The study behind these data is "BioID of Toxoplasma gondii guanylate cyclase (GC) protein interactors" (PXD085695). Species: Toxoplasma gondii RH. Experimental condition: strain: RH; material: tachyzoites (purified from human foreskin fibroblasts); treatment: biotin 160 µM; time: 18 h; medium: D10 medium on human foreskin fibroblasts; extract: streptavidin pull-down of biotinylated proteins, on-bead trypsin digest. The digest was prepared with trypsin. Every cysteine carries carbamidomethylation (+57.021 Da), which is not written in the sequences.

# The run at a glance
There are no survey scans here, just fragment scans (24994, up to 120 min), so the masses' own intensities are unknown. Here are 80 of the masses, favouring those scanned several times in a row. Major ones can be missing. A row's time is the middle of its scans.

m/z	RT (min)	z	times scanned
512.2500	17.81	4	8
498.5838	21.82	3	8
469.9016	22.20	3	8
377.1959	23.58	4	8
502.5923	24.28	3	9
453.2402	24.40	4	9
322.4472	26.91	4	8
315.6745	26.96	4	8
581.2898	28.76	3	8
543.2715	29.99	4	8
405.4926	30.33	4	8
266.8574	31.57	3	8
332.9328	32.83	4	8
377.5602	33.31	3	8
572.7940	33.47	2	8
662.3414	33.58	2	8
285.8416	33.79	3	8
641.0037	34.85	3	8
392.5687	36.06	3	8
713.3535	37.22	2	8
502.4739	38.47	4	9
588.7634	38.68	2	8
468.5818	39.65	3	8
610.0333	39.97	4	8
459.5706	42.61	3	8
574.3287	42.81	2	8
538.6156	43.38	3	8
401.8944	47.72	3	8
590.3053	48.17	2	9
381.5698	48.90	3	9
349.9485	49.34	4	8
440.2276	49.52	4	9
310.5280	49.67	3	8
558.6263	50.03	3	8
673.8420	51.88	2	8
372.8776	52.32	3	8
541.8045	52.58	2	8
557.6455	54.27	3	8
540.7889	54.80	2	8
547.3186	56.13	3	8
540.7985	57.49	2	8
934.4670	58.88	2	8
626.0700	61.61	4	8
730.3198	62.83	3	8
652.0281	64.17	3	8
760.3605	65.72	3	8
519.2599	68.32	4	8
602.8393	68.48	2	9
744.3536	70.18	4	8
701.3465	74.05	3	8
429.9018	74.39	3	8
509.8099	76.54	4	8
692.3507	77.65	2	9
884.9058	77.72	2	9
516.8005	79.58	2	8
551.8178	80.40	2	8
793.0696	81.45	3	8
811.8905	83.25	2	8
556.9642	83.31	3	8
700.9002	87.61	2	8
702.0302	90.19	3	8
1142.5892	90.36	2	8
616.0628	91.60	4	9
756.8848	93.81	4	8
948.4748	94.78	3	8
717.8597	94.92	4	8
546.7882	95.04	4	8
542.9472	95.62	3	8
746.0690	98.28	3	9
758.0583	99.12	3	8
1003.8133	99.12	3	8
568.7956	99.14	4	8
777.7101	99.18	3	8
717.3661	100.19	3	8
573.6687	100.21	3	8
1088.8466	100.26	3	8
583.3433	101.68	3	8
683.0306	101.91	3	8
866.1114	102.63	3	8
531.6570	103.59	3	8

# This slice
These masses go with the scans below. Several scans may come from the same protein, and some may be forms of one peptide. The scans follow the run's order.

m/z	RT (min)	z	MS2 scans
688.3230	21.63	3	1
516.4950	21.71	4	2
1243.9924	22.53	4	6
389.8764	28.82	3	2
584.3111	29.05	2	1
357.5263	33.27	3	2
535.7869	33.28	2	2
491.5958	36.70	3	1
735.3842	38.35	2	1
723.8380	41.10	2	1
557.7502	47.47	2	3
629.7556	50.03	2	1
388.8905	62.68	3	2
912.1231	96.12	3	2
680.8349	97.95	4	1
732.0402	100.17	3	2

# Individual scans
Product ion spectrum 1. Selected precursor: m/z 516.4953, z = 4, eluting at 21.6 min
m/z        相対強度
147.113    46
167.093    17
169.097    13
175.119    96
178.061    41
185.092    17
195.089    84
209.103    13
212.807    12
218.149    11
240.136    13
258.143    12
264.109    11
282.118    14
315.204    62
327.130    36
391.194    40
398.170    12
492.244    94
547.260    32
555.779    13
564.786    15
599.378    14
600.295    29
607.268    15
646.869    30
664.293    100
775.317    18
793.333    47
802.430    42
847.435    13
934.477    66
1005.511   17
Marked peaks:
m/z 175.119: y1 +R
m/z 391.194: y3 +TD
m/z 492.244: y4 +T
m/z 607.268: y5 +D
m/z 664.293: y6 +G
m/z 793.333: y7 +E
m/z 195.089: b2 +GH
m/z 282.118: b3 +S
m/z 802.430: b8
m/z 564.786: b12 2+
m/z 600.295: b13 2+ +A
m/z 775.317: y7-H2O
m/z 264.109: b3-H2O
m/z 555.779: b12-H2O 2+
m/z 167.093: a2
m/z 169.097: PA internal
m/z 327.130: PGGD internal
m/z 398.170: PGGDA internal
Proposed peptide: GHSVRPPAPGGDAAEGDTTDR, probability 99%
Source protein: NOT2/NOT3/NOT5 domain-containing protein (BN1205_022630, B6KJY8)

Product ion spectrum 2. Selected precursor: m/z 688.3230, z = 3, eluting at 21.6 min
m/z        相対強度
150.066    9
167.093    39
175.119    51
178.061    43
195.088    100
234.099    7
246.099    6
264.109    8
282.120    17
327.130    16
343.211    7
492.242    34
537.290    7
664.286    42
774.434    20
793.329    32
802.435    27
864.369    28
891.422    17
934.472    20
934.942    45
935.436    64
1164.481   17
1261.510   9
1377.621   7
Same neutral mass as scan 1, in a different charge state and at about the same time. Shared peaks include that scan's b2, b3, b8, y1, y4, y6 and y7.
Marked peaks:
m/z 175.119: y1 +R
m/z 492.242: y4 +TTD
m/z 664.286: y6 +GD
m/z 793.329: y7 +E
m/z 864.369: y8 +A
m/z 1164.481: y12
m/z 891.422: y18 2+
m/z 934.942: y19 2+ +S
m/z 195.088: b2 +GH
m/z 282.120: b3 +S
m/z 537.290: b5 +VR
m/z 802.435: b8 +PPA
m/z 264.109: b3-H2O
m/z 167.093: a2
m/z 774.434: a8
m/z 327.130: PGGD internal
m/z 343.211: SVR internal
m/z 935.436: y19 2+ isotope
Proposed peptide: GHSVRPPAPGGDAAEGDTTDR, probability 99%
Source protein: NOT2/NOT3/NOT5 domain-containing protein (BN1205_022630, B6KJY8)

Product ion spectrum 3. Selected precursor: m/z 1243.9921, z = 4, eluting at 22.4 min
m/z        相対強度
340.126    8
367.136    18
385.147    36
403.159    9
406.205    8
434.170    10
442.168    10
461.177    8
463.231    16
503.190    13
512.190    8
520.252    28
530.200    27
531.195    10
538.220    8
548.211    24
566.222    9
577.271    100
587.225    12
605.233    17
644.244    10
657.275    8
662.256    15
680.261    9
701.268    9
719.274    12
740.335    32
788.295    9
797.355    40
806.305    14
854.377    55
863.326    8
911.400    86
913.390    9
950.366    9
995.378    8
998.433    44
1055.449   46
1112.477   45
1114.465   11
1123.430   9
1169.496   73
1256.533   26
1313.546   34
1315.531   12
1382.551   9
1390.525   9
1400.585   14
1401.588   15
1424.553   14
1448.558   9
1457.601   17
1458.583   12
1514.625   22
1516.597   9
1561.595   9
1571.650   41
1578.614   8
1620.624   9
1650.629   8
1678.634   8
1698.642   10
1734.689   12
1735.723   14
Marked peaks: no ion series assigned
Proposed peptide: none found

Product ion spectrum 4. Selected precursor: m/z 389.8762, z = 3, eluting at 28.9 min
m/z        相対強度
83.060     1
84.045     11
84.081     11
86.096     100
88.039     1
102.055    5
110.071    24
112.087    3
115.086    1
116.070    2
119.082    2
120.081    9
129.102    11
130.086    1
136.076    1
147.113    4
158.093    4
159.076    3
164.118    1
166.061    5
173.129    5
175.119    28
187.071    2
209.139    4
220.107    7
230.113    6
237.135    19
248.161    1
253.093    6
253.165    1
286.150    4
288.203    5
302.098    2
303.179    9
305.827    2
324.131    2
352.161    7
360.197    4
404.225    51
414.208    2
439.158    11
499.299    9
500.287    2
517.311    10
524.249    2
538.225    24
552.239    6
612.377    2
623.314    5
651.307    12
Marked peaks:
m/z 175.119: y1 +R
m/z 303.179: y2 +Q
m/z 404.225: y3 +T
m/z 517.311: y4 +L
m/z 237.135: b2 +VH
m/z 352.161: b3 +D
m/z 538.225: b5 +AD
m/z 651.307: b6 +L
m/z 158.093: y1-NH3
m/z 286.150: y2-NH3
m/z 499.299: y4-H2O
m/z 500.287: y4-NH3
m/z 612.377: y5-H2O
m/z 209.139: a2
m/z 623.314: a6
m/z 159.076: DA-CO internal
m/z 187.071: DA internal
m/z 230.113: TQ internal
m/z 253.093: HD internal
m/z 302.098: DAD internal
m/z 324.131: HDA internal
m/z 439.158: HDAD internal
m/z 84.045: imm(Q-NH3)
m/z 86.096: imm(L/I)
m/z 88.039: imm(D)
m/z 110.071: imm(H)
m/z 112.087: imm(R-NH3)
Proposed peptide: VHDADLLTQR, probability 99%
Source protein: aspartate--tRNA ligase (BN1205_046930, V4ZGI5)

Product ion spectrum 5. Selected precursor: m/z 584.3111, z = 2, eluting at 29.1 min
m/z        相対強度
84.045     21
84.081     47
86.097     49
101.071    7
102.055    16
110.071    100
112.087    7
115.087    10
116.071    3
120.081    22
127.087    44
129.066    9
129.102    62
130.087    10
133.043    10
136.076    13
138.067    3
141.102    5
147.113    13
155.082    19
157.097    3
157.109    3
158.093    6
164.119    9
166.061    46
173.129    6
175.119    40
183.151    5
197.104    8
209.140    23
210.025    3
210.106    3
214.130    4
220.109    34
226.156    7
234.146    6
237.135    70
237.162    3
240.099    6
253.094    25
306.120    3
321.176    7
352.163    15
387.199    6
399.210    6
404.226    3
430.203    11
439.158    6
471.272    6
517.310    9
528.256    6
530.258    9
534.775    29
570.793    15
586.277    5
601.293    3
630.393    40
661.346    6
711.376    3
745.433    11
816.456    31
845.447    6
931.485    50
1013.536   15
The same neutral mass as scan 4, in a different charge state and at about the same time. The peaks in common include that scan's b2, b3, y1, y3 and y4.
Marked peaks:
m/z 175.119: y1 +R
m/z 404.226: y3 +TQ
m/z 517.310: y4 +L
m/z 630.393: y5 +L
m/z 816.456: y7 +AD
m/z 931.485: y8 +D
m/z 534.775: y9 2+ +H
m/z 237.135: b2 +VH
m/z 352.163: b3 +D
m/z 157.109: y1-H2O
m/z 158.093: y1-NH3
m/z 387.199: y3-NH3
m/z 209.140: a2
m/z 253.094: HD internal
m/z 439.158: HDAD internal
m/z 84.045: imm(Q-NH3)
m/z 86.097: imm(L/I)
m/z 101.071: imm(Q)
m/z 110.071: imm(H)
m/z 112.087: imm(R-NH3)
Proposed peptide: VHDADLLTQR, probability 99%
Source protein: aspartate--tRNA ligase (BN1205_046930, V4ZGI5)

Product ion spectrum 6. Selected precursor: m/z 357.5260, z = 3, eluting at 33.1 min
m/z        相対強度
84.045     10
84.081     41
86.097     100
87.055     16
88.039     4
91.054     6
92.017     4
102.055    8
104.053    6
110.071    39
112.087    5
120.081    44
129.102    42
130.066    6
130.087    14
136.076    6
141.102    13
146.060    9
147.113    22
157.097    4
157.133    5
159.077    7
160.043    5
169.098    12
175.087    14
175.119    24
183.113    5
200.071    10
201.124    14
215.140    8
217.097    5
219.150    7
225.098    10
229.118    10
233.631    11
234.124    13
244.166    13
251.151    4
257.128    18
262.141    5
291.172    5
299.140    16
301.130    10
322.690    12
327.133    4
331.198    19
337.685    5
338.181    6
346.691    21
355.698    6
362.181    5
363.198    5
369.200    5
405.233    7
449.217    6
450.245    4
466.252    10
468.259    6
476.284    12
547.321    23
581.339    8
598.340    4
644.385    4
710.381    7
Marked peaks:
m/z 147.113: y1 +K
m/z 244.166: y2 +P
m/z 331.198: y3 +S
m/z 468.259: y4 +H
m/z 581.339: y5 +L
m/z 291.172: y5 2+
m/z 710.381: y6 +E
m/z 355.698: y6 2+
m/z 405.233: y7 2+ +V
m/z 129.102: y1-H2O
m/z 130.087: y1-NH3
m/z 157.097: y3-H2O 2+
m/z 450.245: y4-H2O
m/z 346.691: y6-H2O 2+
m/z 362.181: b6-NH3 2+
m/z 87.055: a1
m/z 234.124: a2
m/z 201.124: VE-CO internal
m/z 225.098: HS internal
m/z 229.118: VE internal
m/z 251.151: LH internal
m/z 338.181: LHS internal
m/z 84.045: imm(E-H2O)
m/z 84.081: imm(K-NH3)
m/z 86.097: imm(L/I)
m/z 102.055: imm(E)
m/z 110.071: imm(H)
m/z 120.081: imm(F)
Proposed peptide: NFVELHSPK, probability 99%
Source protein: aspartate--tRNA ligase (BN1205_046930, V4ZGI5)

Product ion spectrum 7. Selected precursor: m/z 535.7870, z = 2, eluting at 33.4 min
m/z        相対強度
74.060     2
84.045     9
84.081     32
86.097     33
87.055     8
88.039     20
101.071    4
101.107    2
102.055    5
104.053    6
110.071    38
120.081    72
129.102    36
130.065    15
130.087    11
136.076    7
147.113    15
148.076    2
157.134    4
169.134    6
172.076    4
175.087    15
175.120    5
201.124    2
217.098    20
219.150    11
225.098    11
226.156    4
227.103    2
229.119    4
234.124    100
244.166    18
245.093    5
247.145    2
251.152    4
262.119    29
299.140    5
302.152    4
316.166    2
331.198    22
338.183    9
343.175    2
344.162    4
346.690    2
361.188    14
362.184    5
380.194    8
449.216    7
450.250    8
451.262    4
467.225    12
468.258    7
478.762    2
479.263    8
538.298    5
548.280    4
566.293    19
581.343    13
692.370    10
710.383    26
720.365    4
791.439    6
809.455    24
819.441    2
Same neutral mass as scan 6, in a different charge state and at about the same time. The peaks in common include that scan's y1, y2, y3, y4, y5 and y6.
Marked peaks:
m/z 147.113: y1 +K
m/z 244.166: y2 +P
m/z 331.198: y3 +S
m/z 468.258: y4 +H
m/z 581.343: y5 +L
m/z 710.383: y6 +E
m/z 809.455: y7 +V
m/z 478.762: y8 2+ +F
m/z 262.119: b2 +NF
m/z 361.188: b3 +V
m/z 129.102: y1-H2O
m/z 130.087: y1-NH3
m/z 226.156: y2-H2O
m/z 450.250: y4-H2O
m/z 692.370: y6-H2O
m/z 346.690: y6-H2O 2+
m/z 791.439: y7-H2O
m/z 245.093: b2-NH3
m/z 343.175: b3-H2O
m/z 344.162: b3-NH3
m/z 87.055: a1
m/z 234.124: a2
m/z 201.124: VE-CO internal
m/z 219.150: FV-CO internal
m/z 225.098: HS internal
m/z 229.119: VE internal
m/z 247.145: FV internal
m/z 251.152: LH internal
m/z 338.183: LHS internal
m/z 362.184: ELH-H2O internal
m/z 380.194: ELH internal
m/z 467.225: ELHS internal
m/z 479.263: VELH internal
m/z 84.045: imm(E-H2O)
m/z 84.081: imm(K-NH3)
m/z 86.097: imm(L/I)
m/z 101.107: imm(K)
m/z 102.055: imm(E)
m/z 110.071: imm(H)
m/z 120.081: imm(F)
Proposed peptide: NFVELHSPK, probability 99%
Source protein: aspartate--tRNA ligase (BN1205_046930, V4ZGI5)

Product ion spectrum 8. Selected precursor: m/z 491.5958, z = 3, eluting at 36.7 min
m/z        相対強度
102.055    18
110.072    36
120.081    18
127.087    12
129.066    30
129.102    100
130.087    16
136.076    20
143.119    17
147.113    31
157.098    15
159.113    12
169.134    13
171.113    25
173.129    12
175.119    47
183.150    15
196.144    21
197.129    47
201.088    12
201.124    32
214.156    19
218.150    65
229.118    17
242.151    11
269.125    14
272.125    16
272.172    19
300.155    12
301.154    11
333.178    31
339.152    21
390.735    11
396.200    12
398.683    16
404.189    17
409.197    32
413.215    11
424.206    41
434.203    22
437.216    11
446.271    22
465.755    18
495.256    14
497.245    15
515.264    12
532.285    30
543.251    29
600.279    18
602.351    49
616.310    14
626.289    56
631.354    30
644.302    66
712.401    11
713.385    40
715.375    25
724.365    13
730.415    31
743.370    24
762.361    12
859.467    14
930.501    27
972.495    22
Marked peaks:
m/z 147.113: y1 +K
m/z 218.150: y2 +A
m/z 333.178: y3 +D
m/z 602.351: y6 +GVL
m/z 730.415: y7 +Q
m/z 543.251: b4
m/z 644.302: b5 +T
m/z 743.370: b6 +V
m/z 129.102: y1-H2O
m/z 130.087: y1-NH3
m/z 201.124: y2-NH3
m/z 712.401: y7-H2O
m/z 713.385: y7-NH3
m/z 269.125: b2-NH3
m/z 396.200: b3-H2O
m/z 626.289: b5-H2O
m/z 102.055: a1
m/z 616.310: a5
m/z 715.375: a6
m/z 300.155: LDA internal
Proposed peptide: ERQETVQGVLDAK, probability 99%
Source protein: aspartate--tRNA ligase (BN1205_046930, V4ZGI5)

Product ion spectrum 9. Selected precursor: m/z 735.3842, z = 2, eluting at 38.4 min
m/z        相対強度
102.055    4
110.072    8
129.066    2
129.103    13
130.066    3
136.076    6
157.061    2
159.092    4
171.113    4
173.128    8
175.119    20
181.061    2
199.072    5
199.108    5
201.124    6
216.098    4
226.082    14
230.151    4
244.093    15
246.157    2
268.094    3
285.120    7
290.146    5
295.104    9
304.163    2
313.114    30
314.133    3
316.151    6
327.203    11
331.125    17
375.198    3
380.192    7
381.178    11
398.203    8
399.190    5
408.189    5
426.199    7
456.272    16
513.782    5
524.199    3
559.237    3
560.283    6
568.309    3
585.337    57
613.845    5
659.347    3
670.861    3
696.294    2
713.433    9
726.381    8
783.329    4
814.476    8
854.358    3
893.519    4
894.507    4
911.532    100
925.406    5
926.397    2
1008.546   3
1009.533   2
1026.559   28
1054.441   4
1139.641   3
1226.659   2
Marked peaks:
m/z 175.119: y1 +R
m/z 304.163: y2 +E
m/z 375.198: y3 +A
m/z 585.337: y5 +PL
m/z 713.433: y6 +K
m/z 814.476: y7 +T
m/z 911.532: y8 +P
m/z 456.272: y8 2+
m/z 1026.559: y9 +D
m/z 513.782: y9 2+
m/z 1139.641: y10 +I
m/z 613.845: y11 2+ +S
m/z 670.861: y12 2+ +N
m/z 244.093: b2 +EN
m/z 331.125: b3 +S
m/z 559.237: b5 +ID
m/z 568.309: y5-NH3
m/z 893.519: y8-H2O
m/z 894.507: y8-NH3
m/z 1008.546: y9-H2O
m/z 1009.533: y9-NH3
m/z 226.082: b2-H2O
m/z 313.114: b3-H2O
m/z 426.199: b4-H2O
m/z 102.055: a1
m/z 216.098: a2
m/z 726.381: precursor-H2O 2+
m/z 171.113: PT-CO internal
m/z 199.108: PT internal
m/z 230.151: TK internal
m/z 314.133: DPT internal
m/z 316.151: SID internal
m/z 327.203: PTK internal
Proposed peptide: ENSIDPTKPLAER, probability 99%
Source protein: Nucleoside-triphosphatase 1 (NTP3, Q27893) (or a close relative)
Probable co-eluting peptide: LSSQEAASSFGDDR (2+), giving b2 201.124, y2 290.146, y6 696.294, y7 783.329, y9 925.406, y10 1054.441

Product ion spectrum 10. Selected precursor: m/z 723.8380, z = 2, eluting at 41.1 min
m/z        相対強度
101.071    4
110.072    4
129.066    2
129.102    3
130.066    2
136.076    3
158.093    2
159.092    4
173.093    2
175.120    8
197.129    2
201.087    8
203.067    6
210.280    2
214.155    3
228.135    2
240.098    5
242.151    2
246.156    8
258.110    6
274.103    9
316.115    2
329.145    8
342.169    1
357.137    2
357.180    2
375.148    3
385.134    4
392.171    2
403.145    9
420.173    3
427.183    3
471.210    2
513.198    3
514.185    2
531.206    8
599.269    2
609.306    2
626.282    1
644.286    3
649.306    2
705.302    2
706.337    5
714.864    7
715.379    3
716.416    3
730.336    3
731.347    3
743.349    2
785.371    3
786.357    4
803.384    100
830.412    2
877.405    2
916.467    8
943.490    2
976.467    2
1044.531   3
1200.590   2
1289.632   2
Marked peaks:
m/z 175.120: y1 +R
m/z 392.171: y3 +CG
m/z 649.306: y6 +GSI
m/z 706.337: y7 +G
m/z 803.384: y8 +P
m/z 916.467: y9 +I
m/z 1044.531: y10 +Q
m/z 203.067: b2 +SD
m/z 274.103: b3 +A
m/z 403.145: b4 +E
m/z 531.206: b5 +Q
m/z 644.286: b6 +I
m/z 158.093: y1-NH3
m/z 375.148: y3-NH3
m/z 785.371: y8-H2O
m/z 786.357: y8-NH3
m/z 385.134: b4-H2O
m/z 513.198: b5-H2O
m/z 514.185: b5-NH3
m/z 626.282: b6-H2O
m/z 173.093: AE-CO internal
m/z 201.087: AE internal
m/z 214.155: QI-CO internal
m/z 240.098: EQ-H2O internal
m/z 242.151: QI internal
m/z 258.110: EQ internal
m/z 316.115: DAE internal
m/z 329.145: AEQ internal
m/z 101.071: imm(Q)
Proposed peptide: SDAEQIPGGSICGR, probability 99%
Source protein: NOT2/NOT3/NOT5 domain-containing protein (BN1205_022630, B6KJY8)

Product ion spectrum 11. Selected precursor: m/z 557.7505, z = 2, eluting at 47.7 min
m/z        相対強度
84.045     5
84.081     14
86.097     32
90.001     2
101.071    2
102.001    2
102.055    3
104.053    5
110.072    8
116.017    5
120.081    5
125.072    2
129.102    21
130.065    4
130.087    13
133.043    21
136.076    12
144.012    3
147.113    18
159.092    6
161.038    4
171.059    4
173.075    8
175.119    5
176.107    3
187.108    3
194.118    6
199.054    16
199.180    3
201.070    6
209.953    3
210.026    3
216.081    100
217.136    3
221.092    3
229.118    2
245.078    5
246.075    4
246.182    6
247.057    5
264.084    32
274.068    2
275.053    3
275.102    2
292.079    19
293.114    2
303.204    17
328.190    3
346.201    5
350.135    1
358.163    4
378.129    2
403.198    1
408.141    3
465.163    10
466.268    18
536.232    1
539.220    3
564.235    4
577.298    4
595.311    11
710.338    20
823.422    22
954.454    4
Marked peaks:
m/z 147.113: y1 +K
m/z 246.182: y2 +V
m/z 303.204: y3 +G
m/z 466.268: y4 +Y
m/z 595.311: y5 +E
m/z 710.338: y6 +D
m/z 823.422: y7 +I
m/z 954.454: y8 +M
m/z 292.079: b2 +CM
m/z 129.102: y1-H2O
m/z 130.087: y1-NH3
m/z 577.298: y5-H2O
m/z 274.068: b2-H2O
m/z 133.043: a1
m/z 264.084: a2
m/z 221.092: YG internal
m/z 229.118: ID internal
m/z 245.078: DE internal
m/z 275.102: EY-H2O internal
m/z 293.114: EY internal
m/z 350.135: EYG internal
m/z 358.163: IDE internal
m/z 408.141: DEY internal
m/z 465.163: DEYG internal
m/z 84.045: imm(E-H2O)
m/z 84.081: imm(K-NH3)
m/z 86.097: imm(L/I)
m/z 102.055: imm(E)
m/z 104.053: imm(M)
m/z 136.076: imm(Y)
Proposed peptide: CMIDEYGVK, probability 99%
Source protein: Nucleoside-triphosphatase 1 (NTP3, Q27893) (or a close relative)

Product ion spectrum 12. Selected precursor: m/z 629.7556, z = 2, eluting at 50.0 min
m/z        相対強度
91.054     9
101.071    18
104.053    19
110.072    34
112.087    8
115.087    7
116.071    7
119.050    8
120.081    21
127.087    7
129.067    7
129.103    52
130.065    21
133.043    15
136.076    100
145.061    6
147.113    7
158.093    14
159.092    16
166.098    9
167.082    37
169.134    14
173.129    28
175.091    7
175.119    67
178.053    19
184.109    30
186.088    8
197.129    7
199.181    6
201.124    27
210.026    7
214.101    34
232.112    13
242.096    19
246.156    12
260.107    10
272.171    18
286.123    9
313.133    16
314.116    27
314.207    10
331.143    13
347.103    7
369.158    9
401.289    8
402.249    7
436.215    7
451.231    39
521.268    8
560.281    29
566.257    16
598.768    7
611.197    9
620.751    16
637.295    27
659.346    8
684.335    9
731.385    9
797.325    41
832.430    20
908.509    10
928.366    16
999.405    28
Marked peaks:
m/z 175.119: y1 +R
m/z 451.231: y3 +FE
m/z 566.257: y4 +D
m/z 637.295: y5 +A
m/z 797.325: y6 +C
m/z 928.366: y7 +M
m/z 999.405: y8 +A
m/z 260.107: b2 +QM
m/z 331.143: b3 +A
m/z 158.093: y1-NH3
m/z 242.096: b2-H2O
m/z 313.133: b3-H2O
m/z 314.116: b3-NH3
m/z 101.071: a1
m/z 232.112: a2
m/z 620.751: precursor-H2O 2+
m/z 347.103: CAD internal
m/z 104.053: imm(M)
m/z 112.087: imm(R-NH3)
m/z 120.081: imm(F)
m/z 133.043: imm(C(cam))
Proposed peptide: QMAMCADFER, probability 99%
Source protein: aspartate--tRNA ligase (BN1205_046930, V4ZGI5)

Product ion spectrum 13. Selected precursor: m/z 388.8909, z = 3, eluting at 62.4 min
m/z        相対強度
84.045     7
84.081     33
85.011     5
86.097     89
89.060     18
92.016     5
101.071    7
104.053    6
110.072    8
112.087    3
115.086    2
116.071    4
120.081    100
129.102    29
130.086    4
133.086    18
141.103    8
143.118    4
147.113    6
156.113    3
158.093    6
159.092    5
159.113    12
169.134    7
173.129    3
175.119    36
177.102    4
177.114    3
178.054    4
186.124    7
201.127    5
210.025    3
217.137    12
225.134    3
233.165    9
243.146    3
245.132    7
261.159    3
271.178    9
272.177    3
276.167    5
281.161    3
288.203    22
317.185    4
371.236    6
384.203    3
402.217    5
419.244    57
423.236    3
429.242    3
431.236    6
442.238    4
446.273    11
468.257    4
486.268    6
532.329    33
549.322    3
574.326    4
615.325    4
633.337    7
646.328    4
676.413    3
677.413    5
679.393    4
Marked peaks:
m/z 175.119: y1 +R
m/z 288.203: y2 +L
m/z 419.244: y3 +M
m/z 532.329: y4 +L
m/z 679.393: y5 +F
m/z 186.124: b2 +GK
m/z 243.146: b3 +G
m/z 429.242: b5 +SV
m/z 486.268: b6 +G
m/z 633.337: b7 +F
m/z 158.093: y1-NH3
m/z 271.178: y2-NH3
m/z 402.217: y3-NH3
m/z 225.134: b3-H2O
m/z 468.257: b6-H2O
m/z 615.325: b7-H2O
m/z 217.137: LM-CO internal
m/z 233.165: FL-CO internal
m/z 245.132: LM internal
m/z 261.159: FL internal
m/z 84.081: imm(K-NH3)
m/z 86.097: imm(L/I)
m/z 104.053: imm(M)
m/z 112.087: imm(R-NH3)
m/z 120.081: imm(F)
Proposed peptide: GKGSVGFLMLR, probability 99%
Source protein: aspartate--tRNA ligase (BN1205_046930, V4ZGI5)

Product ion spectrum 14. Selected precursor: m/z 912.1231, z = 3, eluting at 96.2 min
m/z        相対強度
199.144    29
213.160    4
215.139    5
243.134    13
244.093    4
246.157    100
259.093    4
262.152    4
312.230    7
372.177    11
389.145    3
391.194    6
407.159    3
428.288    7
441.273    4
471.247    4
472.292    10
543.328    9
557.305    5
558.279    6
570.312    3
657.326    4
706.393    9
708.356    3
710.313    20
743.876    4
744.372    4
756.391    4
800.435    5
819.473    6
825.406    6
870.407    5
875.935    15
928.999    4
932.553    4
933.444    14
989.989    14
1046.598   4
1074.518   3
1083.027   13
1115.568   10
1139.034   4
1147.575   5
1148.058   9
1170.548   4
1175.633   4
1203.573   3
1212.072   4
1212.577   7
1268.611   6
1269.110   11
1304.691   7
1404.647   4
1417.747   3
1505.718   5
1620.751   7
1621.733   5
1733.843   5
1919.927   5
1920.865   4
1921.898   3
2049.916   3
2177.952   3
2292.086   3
Marked peaks:
m/z 246.157: y2 +AR
m/z 557.305: y5 +PVD
m/z 800.435: y7 +SR
m/z 1115.568: y9 +WE
m/z 558.279: y9 2+
m/z 708.356: y12 2+ +GKD
m/z 743.876: y13 2+ +A
m/z 825.406: y14 2+ +Y
m/z 875.935: y15 2+ +T
m/z 933.444: y16 2+ +D
m/z 989.989: y17 2+ +L
m/z 1083.027: y18 2+ +W
m/z 1212.072: y20 2+ +EE
m/z 1268.611: y21 2+ +L
m/z 199.144: b2 +VV
m/z 312.230: b3 +L
m/z 441.273: b4 +E
m/z 570.312: b5 +E
m/z 756.391: b6 +W
m/z 1212.577: y10-H2O
m/z 1733.843: y15-NH3
m/z 1074.518: y18-NH3 2+
m/z 1139.034: y19-NH3 2+
m/z 744.372: b13-NH3 2+
m/z 213.160: VL internal
m/z 215.139: LE-CO internal
m/z 243.134: LE internal
m/z 259.093: EE internal
m/z 372.177: LEE internal
m/z 471.247: VLEE internal
m/z 1269.110: y21 2+ isotope
Proposed peptide: VVLEEWLDTYAGKDWESRPVDAR, probability 99%
Source protein: Nucleoside-triphosphatase 1 (NTP3, Q27893) (or a close relative)

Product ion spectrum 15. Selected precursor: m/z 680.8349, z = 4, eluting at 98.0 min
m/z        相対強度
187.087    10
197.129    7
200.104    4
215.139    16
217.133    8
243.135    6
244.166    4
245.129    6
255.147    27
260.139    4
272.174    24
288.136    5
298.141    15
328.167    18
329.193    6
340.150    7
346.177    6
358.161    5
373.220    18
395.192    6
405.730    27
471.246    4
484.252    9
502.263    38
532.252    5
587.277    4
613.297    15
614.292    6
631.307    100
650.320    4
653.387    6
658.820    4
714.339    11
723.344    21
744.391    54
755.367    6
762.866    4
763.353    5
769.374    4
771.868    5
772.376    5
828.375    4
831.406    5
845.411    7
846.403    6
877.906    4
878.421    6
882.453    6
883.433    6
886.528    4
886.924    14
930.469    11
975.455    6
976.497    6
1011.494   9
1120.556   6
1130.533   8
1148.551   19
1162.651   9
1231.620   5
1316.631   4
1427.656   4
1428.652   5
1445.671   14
Marked peaks:
m/z 272.174: y2 +PR
m/z 373.220: y3 +T
m/z 502.263: y4 +E
m/z 631.307: y5 +E
m/z 744.391: y6 +I
m/z 930.469: y7 +W
m/z 613.297: y15 3+
m/z 243.135: b2 +EI
m/z 358.161: b3 +D
m/z 471.246: b4 +L
m/z 755.367: b6 +FH
m/z 883.433: b7 +Q
m/z 1011.494: b8 +Q
m/z 1148.551: b9 +H
m/z 1316.631: b11 +PA
m/z 658.820: b11 2+
m/z 1445.671: b12 +E
m/z 723.344: b12 2+
m/z 771.868: b13 2+ +P
m/z 845.411: b14 2+ +F
m/z 255.147: y2-NH3
m/z 484.252: y4-H2O
m/z 846.403: y14-H2O 2+
m/z 340.150: b3-H2O
m/z 1130.533: b9-H2O
m/z 614.292: b10-H2O 2+
m/z 650.320: b11-NH3 2+
m/z 1427.656: b12-H2O
m/z 1428.652: b12-NH3
m/z 714.339: b12-H2O 2+
m/z 762.866: b13-H2O 2+
m/z 763.353: b13-NH3 2+
m/z 886.924: b15-H2O 2+
m/z 215.139: a2
m/z 1120.556: a9
m/z 217.133: PF-CO internal
m/z 245.129: PF internal
m/z 260.139: TW-CO internal
m/z 288.136: TW internal
m/z 298.141: PAE internal
m/z 328.167: PFT-H2O internal
m/z 346.177: PFT internal
m/z 395.192: PAEP internal
m/z 772.376: b13 2+ isotope
Proposed peptide: EIDLFHQQHPAEPFTWIEETPR, probability 99%
Source protein: aspartate--tRNA ligase (BN1205_046930, V4ZGI5)

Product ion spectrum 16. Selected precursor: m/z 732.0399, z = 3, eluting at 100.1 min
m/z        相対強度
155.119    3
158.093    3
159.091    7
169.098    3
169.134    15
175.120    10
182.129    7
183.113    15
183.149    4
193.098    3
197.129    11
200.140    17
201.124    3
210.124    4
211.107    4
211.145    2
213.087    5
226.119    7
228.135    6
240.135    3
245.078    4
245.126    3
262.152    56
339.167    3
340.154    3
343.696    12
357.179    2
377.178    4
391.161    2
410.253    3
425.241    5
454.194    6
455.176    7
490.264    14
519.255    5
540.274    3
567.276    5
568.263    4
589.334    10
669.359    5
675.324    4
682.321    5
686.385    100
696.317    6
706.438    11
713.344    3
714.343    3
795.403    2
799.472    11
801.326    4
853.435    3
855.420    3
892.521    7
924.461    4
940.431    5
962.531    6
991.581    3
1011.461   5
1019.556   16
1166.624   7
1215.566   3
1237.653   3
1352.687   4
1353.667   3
Marked peaks:
m/z 175.120: y1 +R
m/z 262.152: y2 +S
m/z 377.178: y3 +D
m/z 490.264: y4 +I
m/z 589.334: y5 +V
m/z 686.385: y6 +P
m/z 343.696: y6 2+
m/z 799.472: y7 +L
m/z 962.531: y8 +Y
m/z 1019.556: y9 +G
m/z 1166.624: y10 +F
m/z 1237.653: y11 +A
m/z 1352.687: y12 +D
m/z 228.135: b2 +QV
m/z 357.179: b3 +E
m/z 158.093: y1-NH3
m/z 245.126: y2-NH3
m/z 669.359: y6-NH3
m/z 210.124: b2-H2O
m/z 211.107: b2-NH3
m/z 339.167: b3-H2O
m/z 340.154: b3-NH3
m/z 454.194: b4-H2O
m/z 455.176: b4-NH3
m/z 567.276: b5-H2O
m/z 568.263: b5-NH3
m/z 696.317: b6-H2O
m/z 940.431: b8-NH3
m/z 1011.461: b9-NH3
m/z 1215.566: b11-NH3
m/z 200.140: a2
m/z 169.134: PV-CO internal
m/z 183.149: LP-CO internal
m/z 197.129: PV internal
m/z 211.145: LP internal
m/z 245.078: ED internal
m/z 391.161: DAFG internal
m/z 425.241: PVID internal
Proposed peptide: QVEDLEKDAFGYLPVIDSR, probability 99%
Source protein: aspartate--tRNA ligase (BN1205_046930, V4ZGI5)

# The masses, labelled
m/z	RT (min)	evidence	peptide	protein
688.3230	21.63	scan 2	GHSVRPPAPGGDAAEGDTTDR	NOT2/NOT3/NOT5 domain-containing protein (B6KJY8)
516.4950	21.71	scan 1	GHSVRPPAPGGDAAEGDTTDR	NOT2/NOT3/NOT5 domain-containing protein (B6KJY8)
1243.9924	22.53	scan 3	unlabelled	-
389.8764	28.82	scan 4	VHDADLLTQR	aspartate--tRNA ligase (V4ZGI5)
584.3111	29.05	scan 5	VHDADLLTQR	aspartate--tRNA ligase (V4ZGI5)
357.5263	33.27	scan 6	NFVELHSPK	aspartate--tRNA ligase (V4ZGI5)
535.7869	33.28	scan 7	NFVELHSPK	aspartate--tRNA ligase (V4ZGI5)
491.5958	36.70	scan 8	ERQETVQGVLDAK	aspartate--tRNA ligase (V4ZGI5)
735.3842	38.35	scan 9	ENSIDPTKPLAER	NTP3 (or a close relative)
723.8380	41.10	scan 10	SDAEQIPGGSICGR	NOT2/NOT3/NOT5 domain-containing protein (B6KJY8)
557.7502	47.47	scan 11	CMIDEYGVK	NTP3 (or a close relative)
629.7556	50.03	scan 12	QMAMCADFER	aspartate--tRNA ligase (V4ZGI5)
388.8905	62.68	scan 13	GKGSVGFLMLR	aspartate--tRNA ligase (V4ZGI5)
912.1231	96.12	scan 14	VVLEEWLDTYAGKDWESRPVDAR	NTP3 (or a close relative)
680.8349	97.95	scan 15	EIDLFHQQHPAEPFTWIEETPR	aspartate--tRNA ligase (V4ZGI5)
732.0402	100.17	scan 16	QVEDLEKDAFGYLPVIDSR	aspartate--tRNA ligase (V4ZGI5)

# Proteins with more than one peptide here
- Scans 1, 2 and 10: 2 peptides of NOT2/NOT3/NOT5 domain-containing protein (BN1205_022630, B6KJY8). These scans cover residues 558-578 and 622-635 of its 778 residues.
- Scans 4, 5, 6, 7, 8, 12, 13, 15 and 16: 7 peptides of aspartate--tRNA ligase (BN1205_046930, V4ZGI5). These scans cover residues 291-309, 341-364, 482-490, 523-532, 592-613 and 704-713 of its 773 residues.
- Scans 9, 11 and 14: 3 peptides of Nucleoside-triphosphatase 1 (NTP3, Q27893). These scans cover residues 114-136, 258-266 and 415-427 of its 628 residues. Each could also come from a close relative.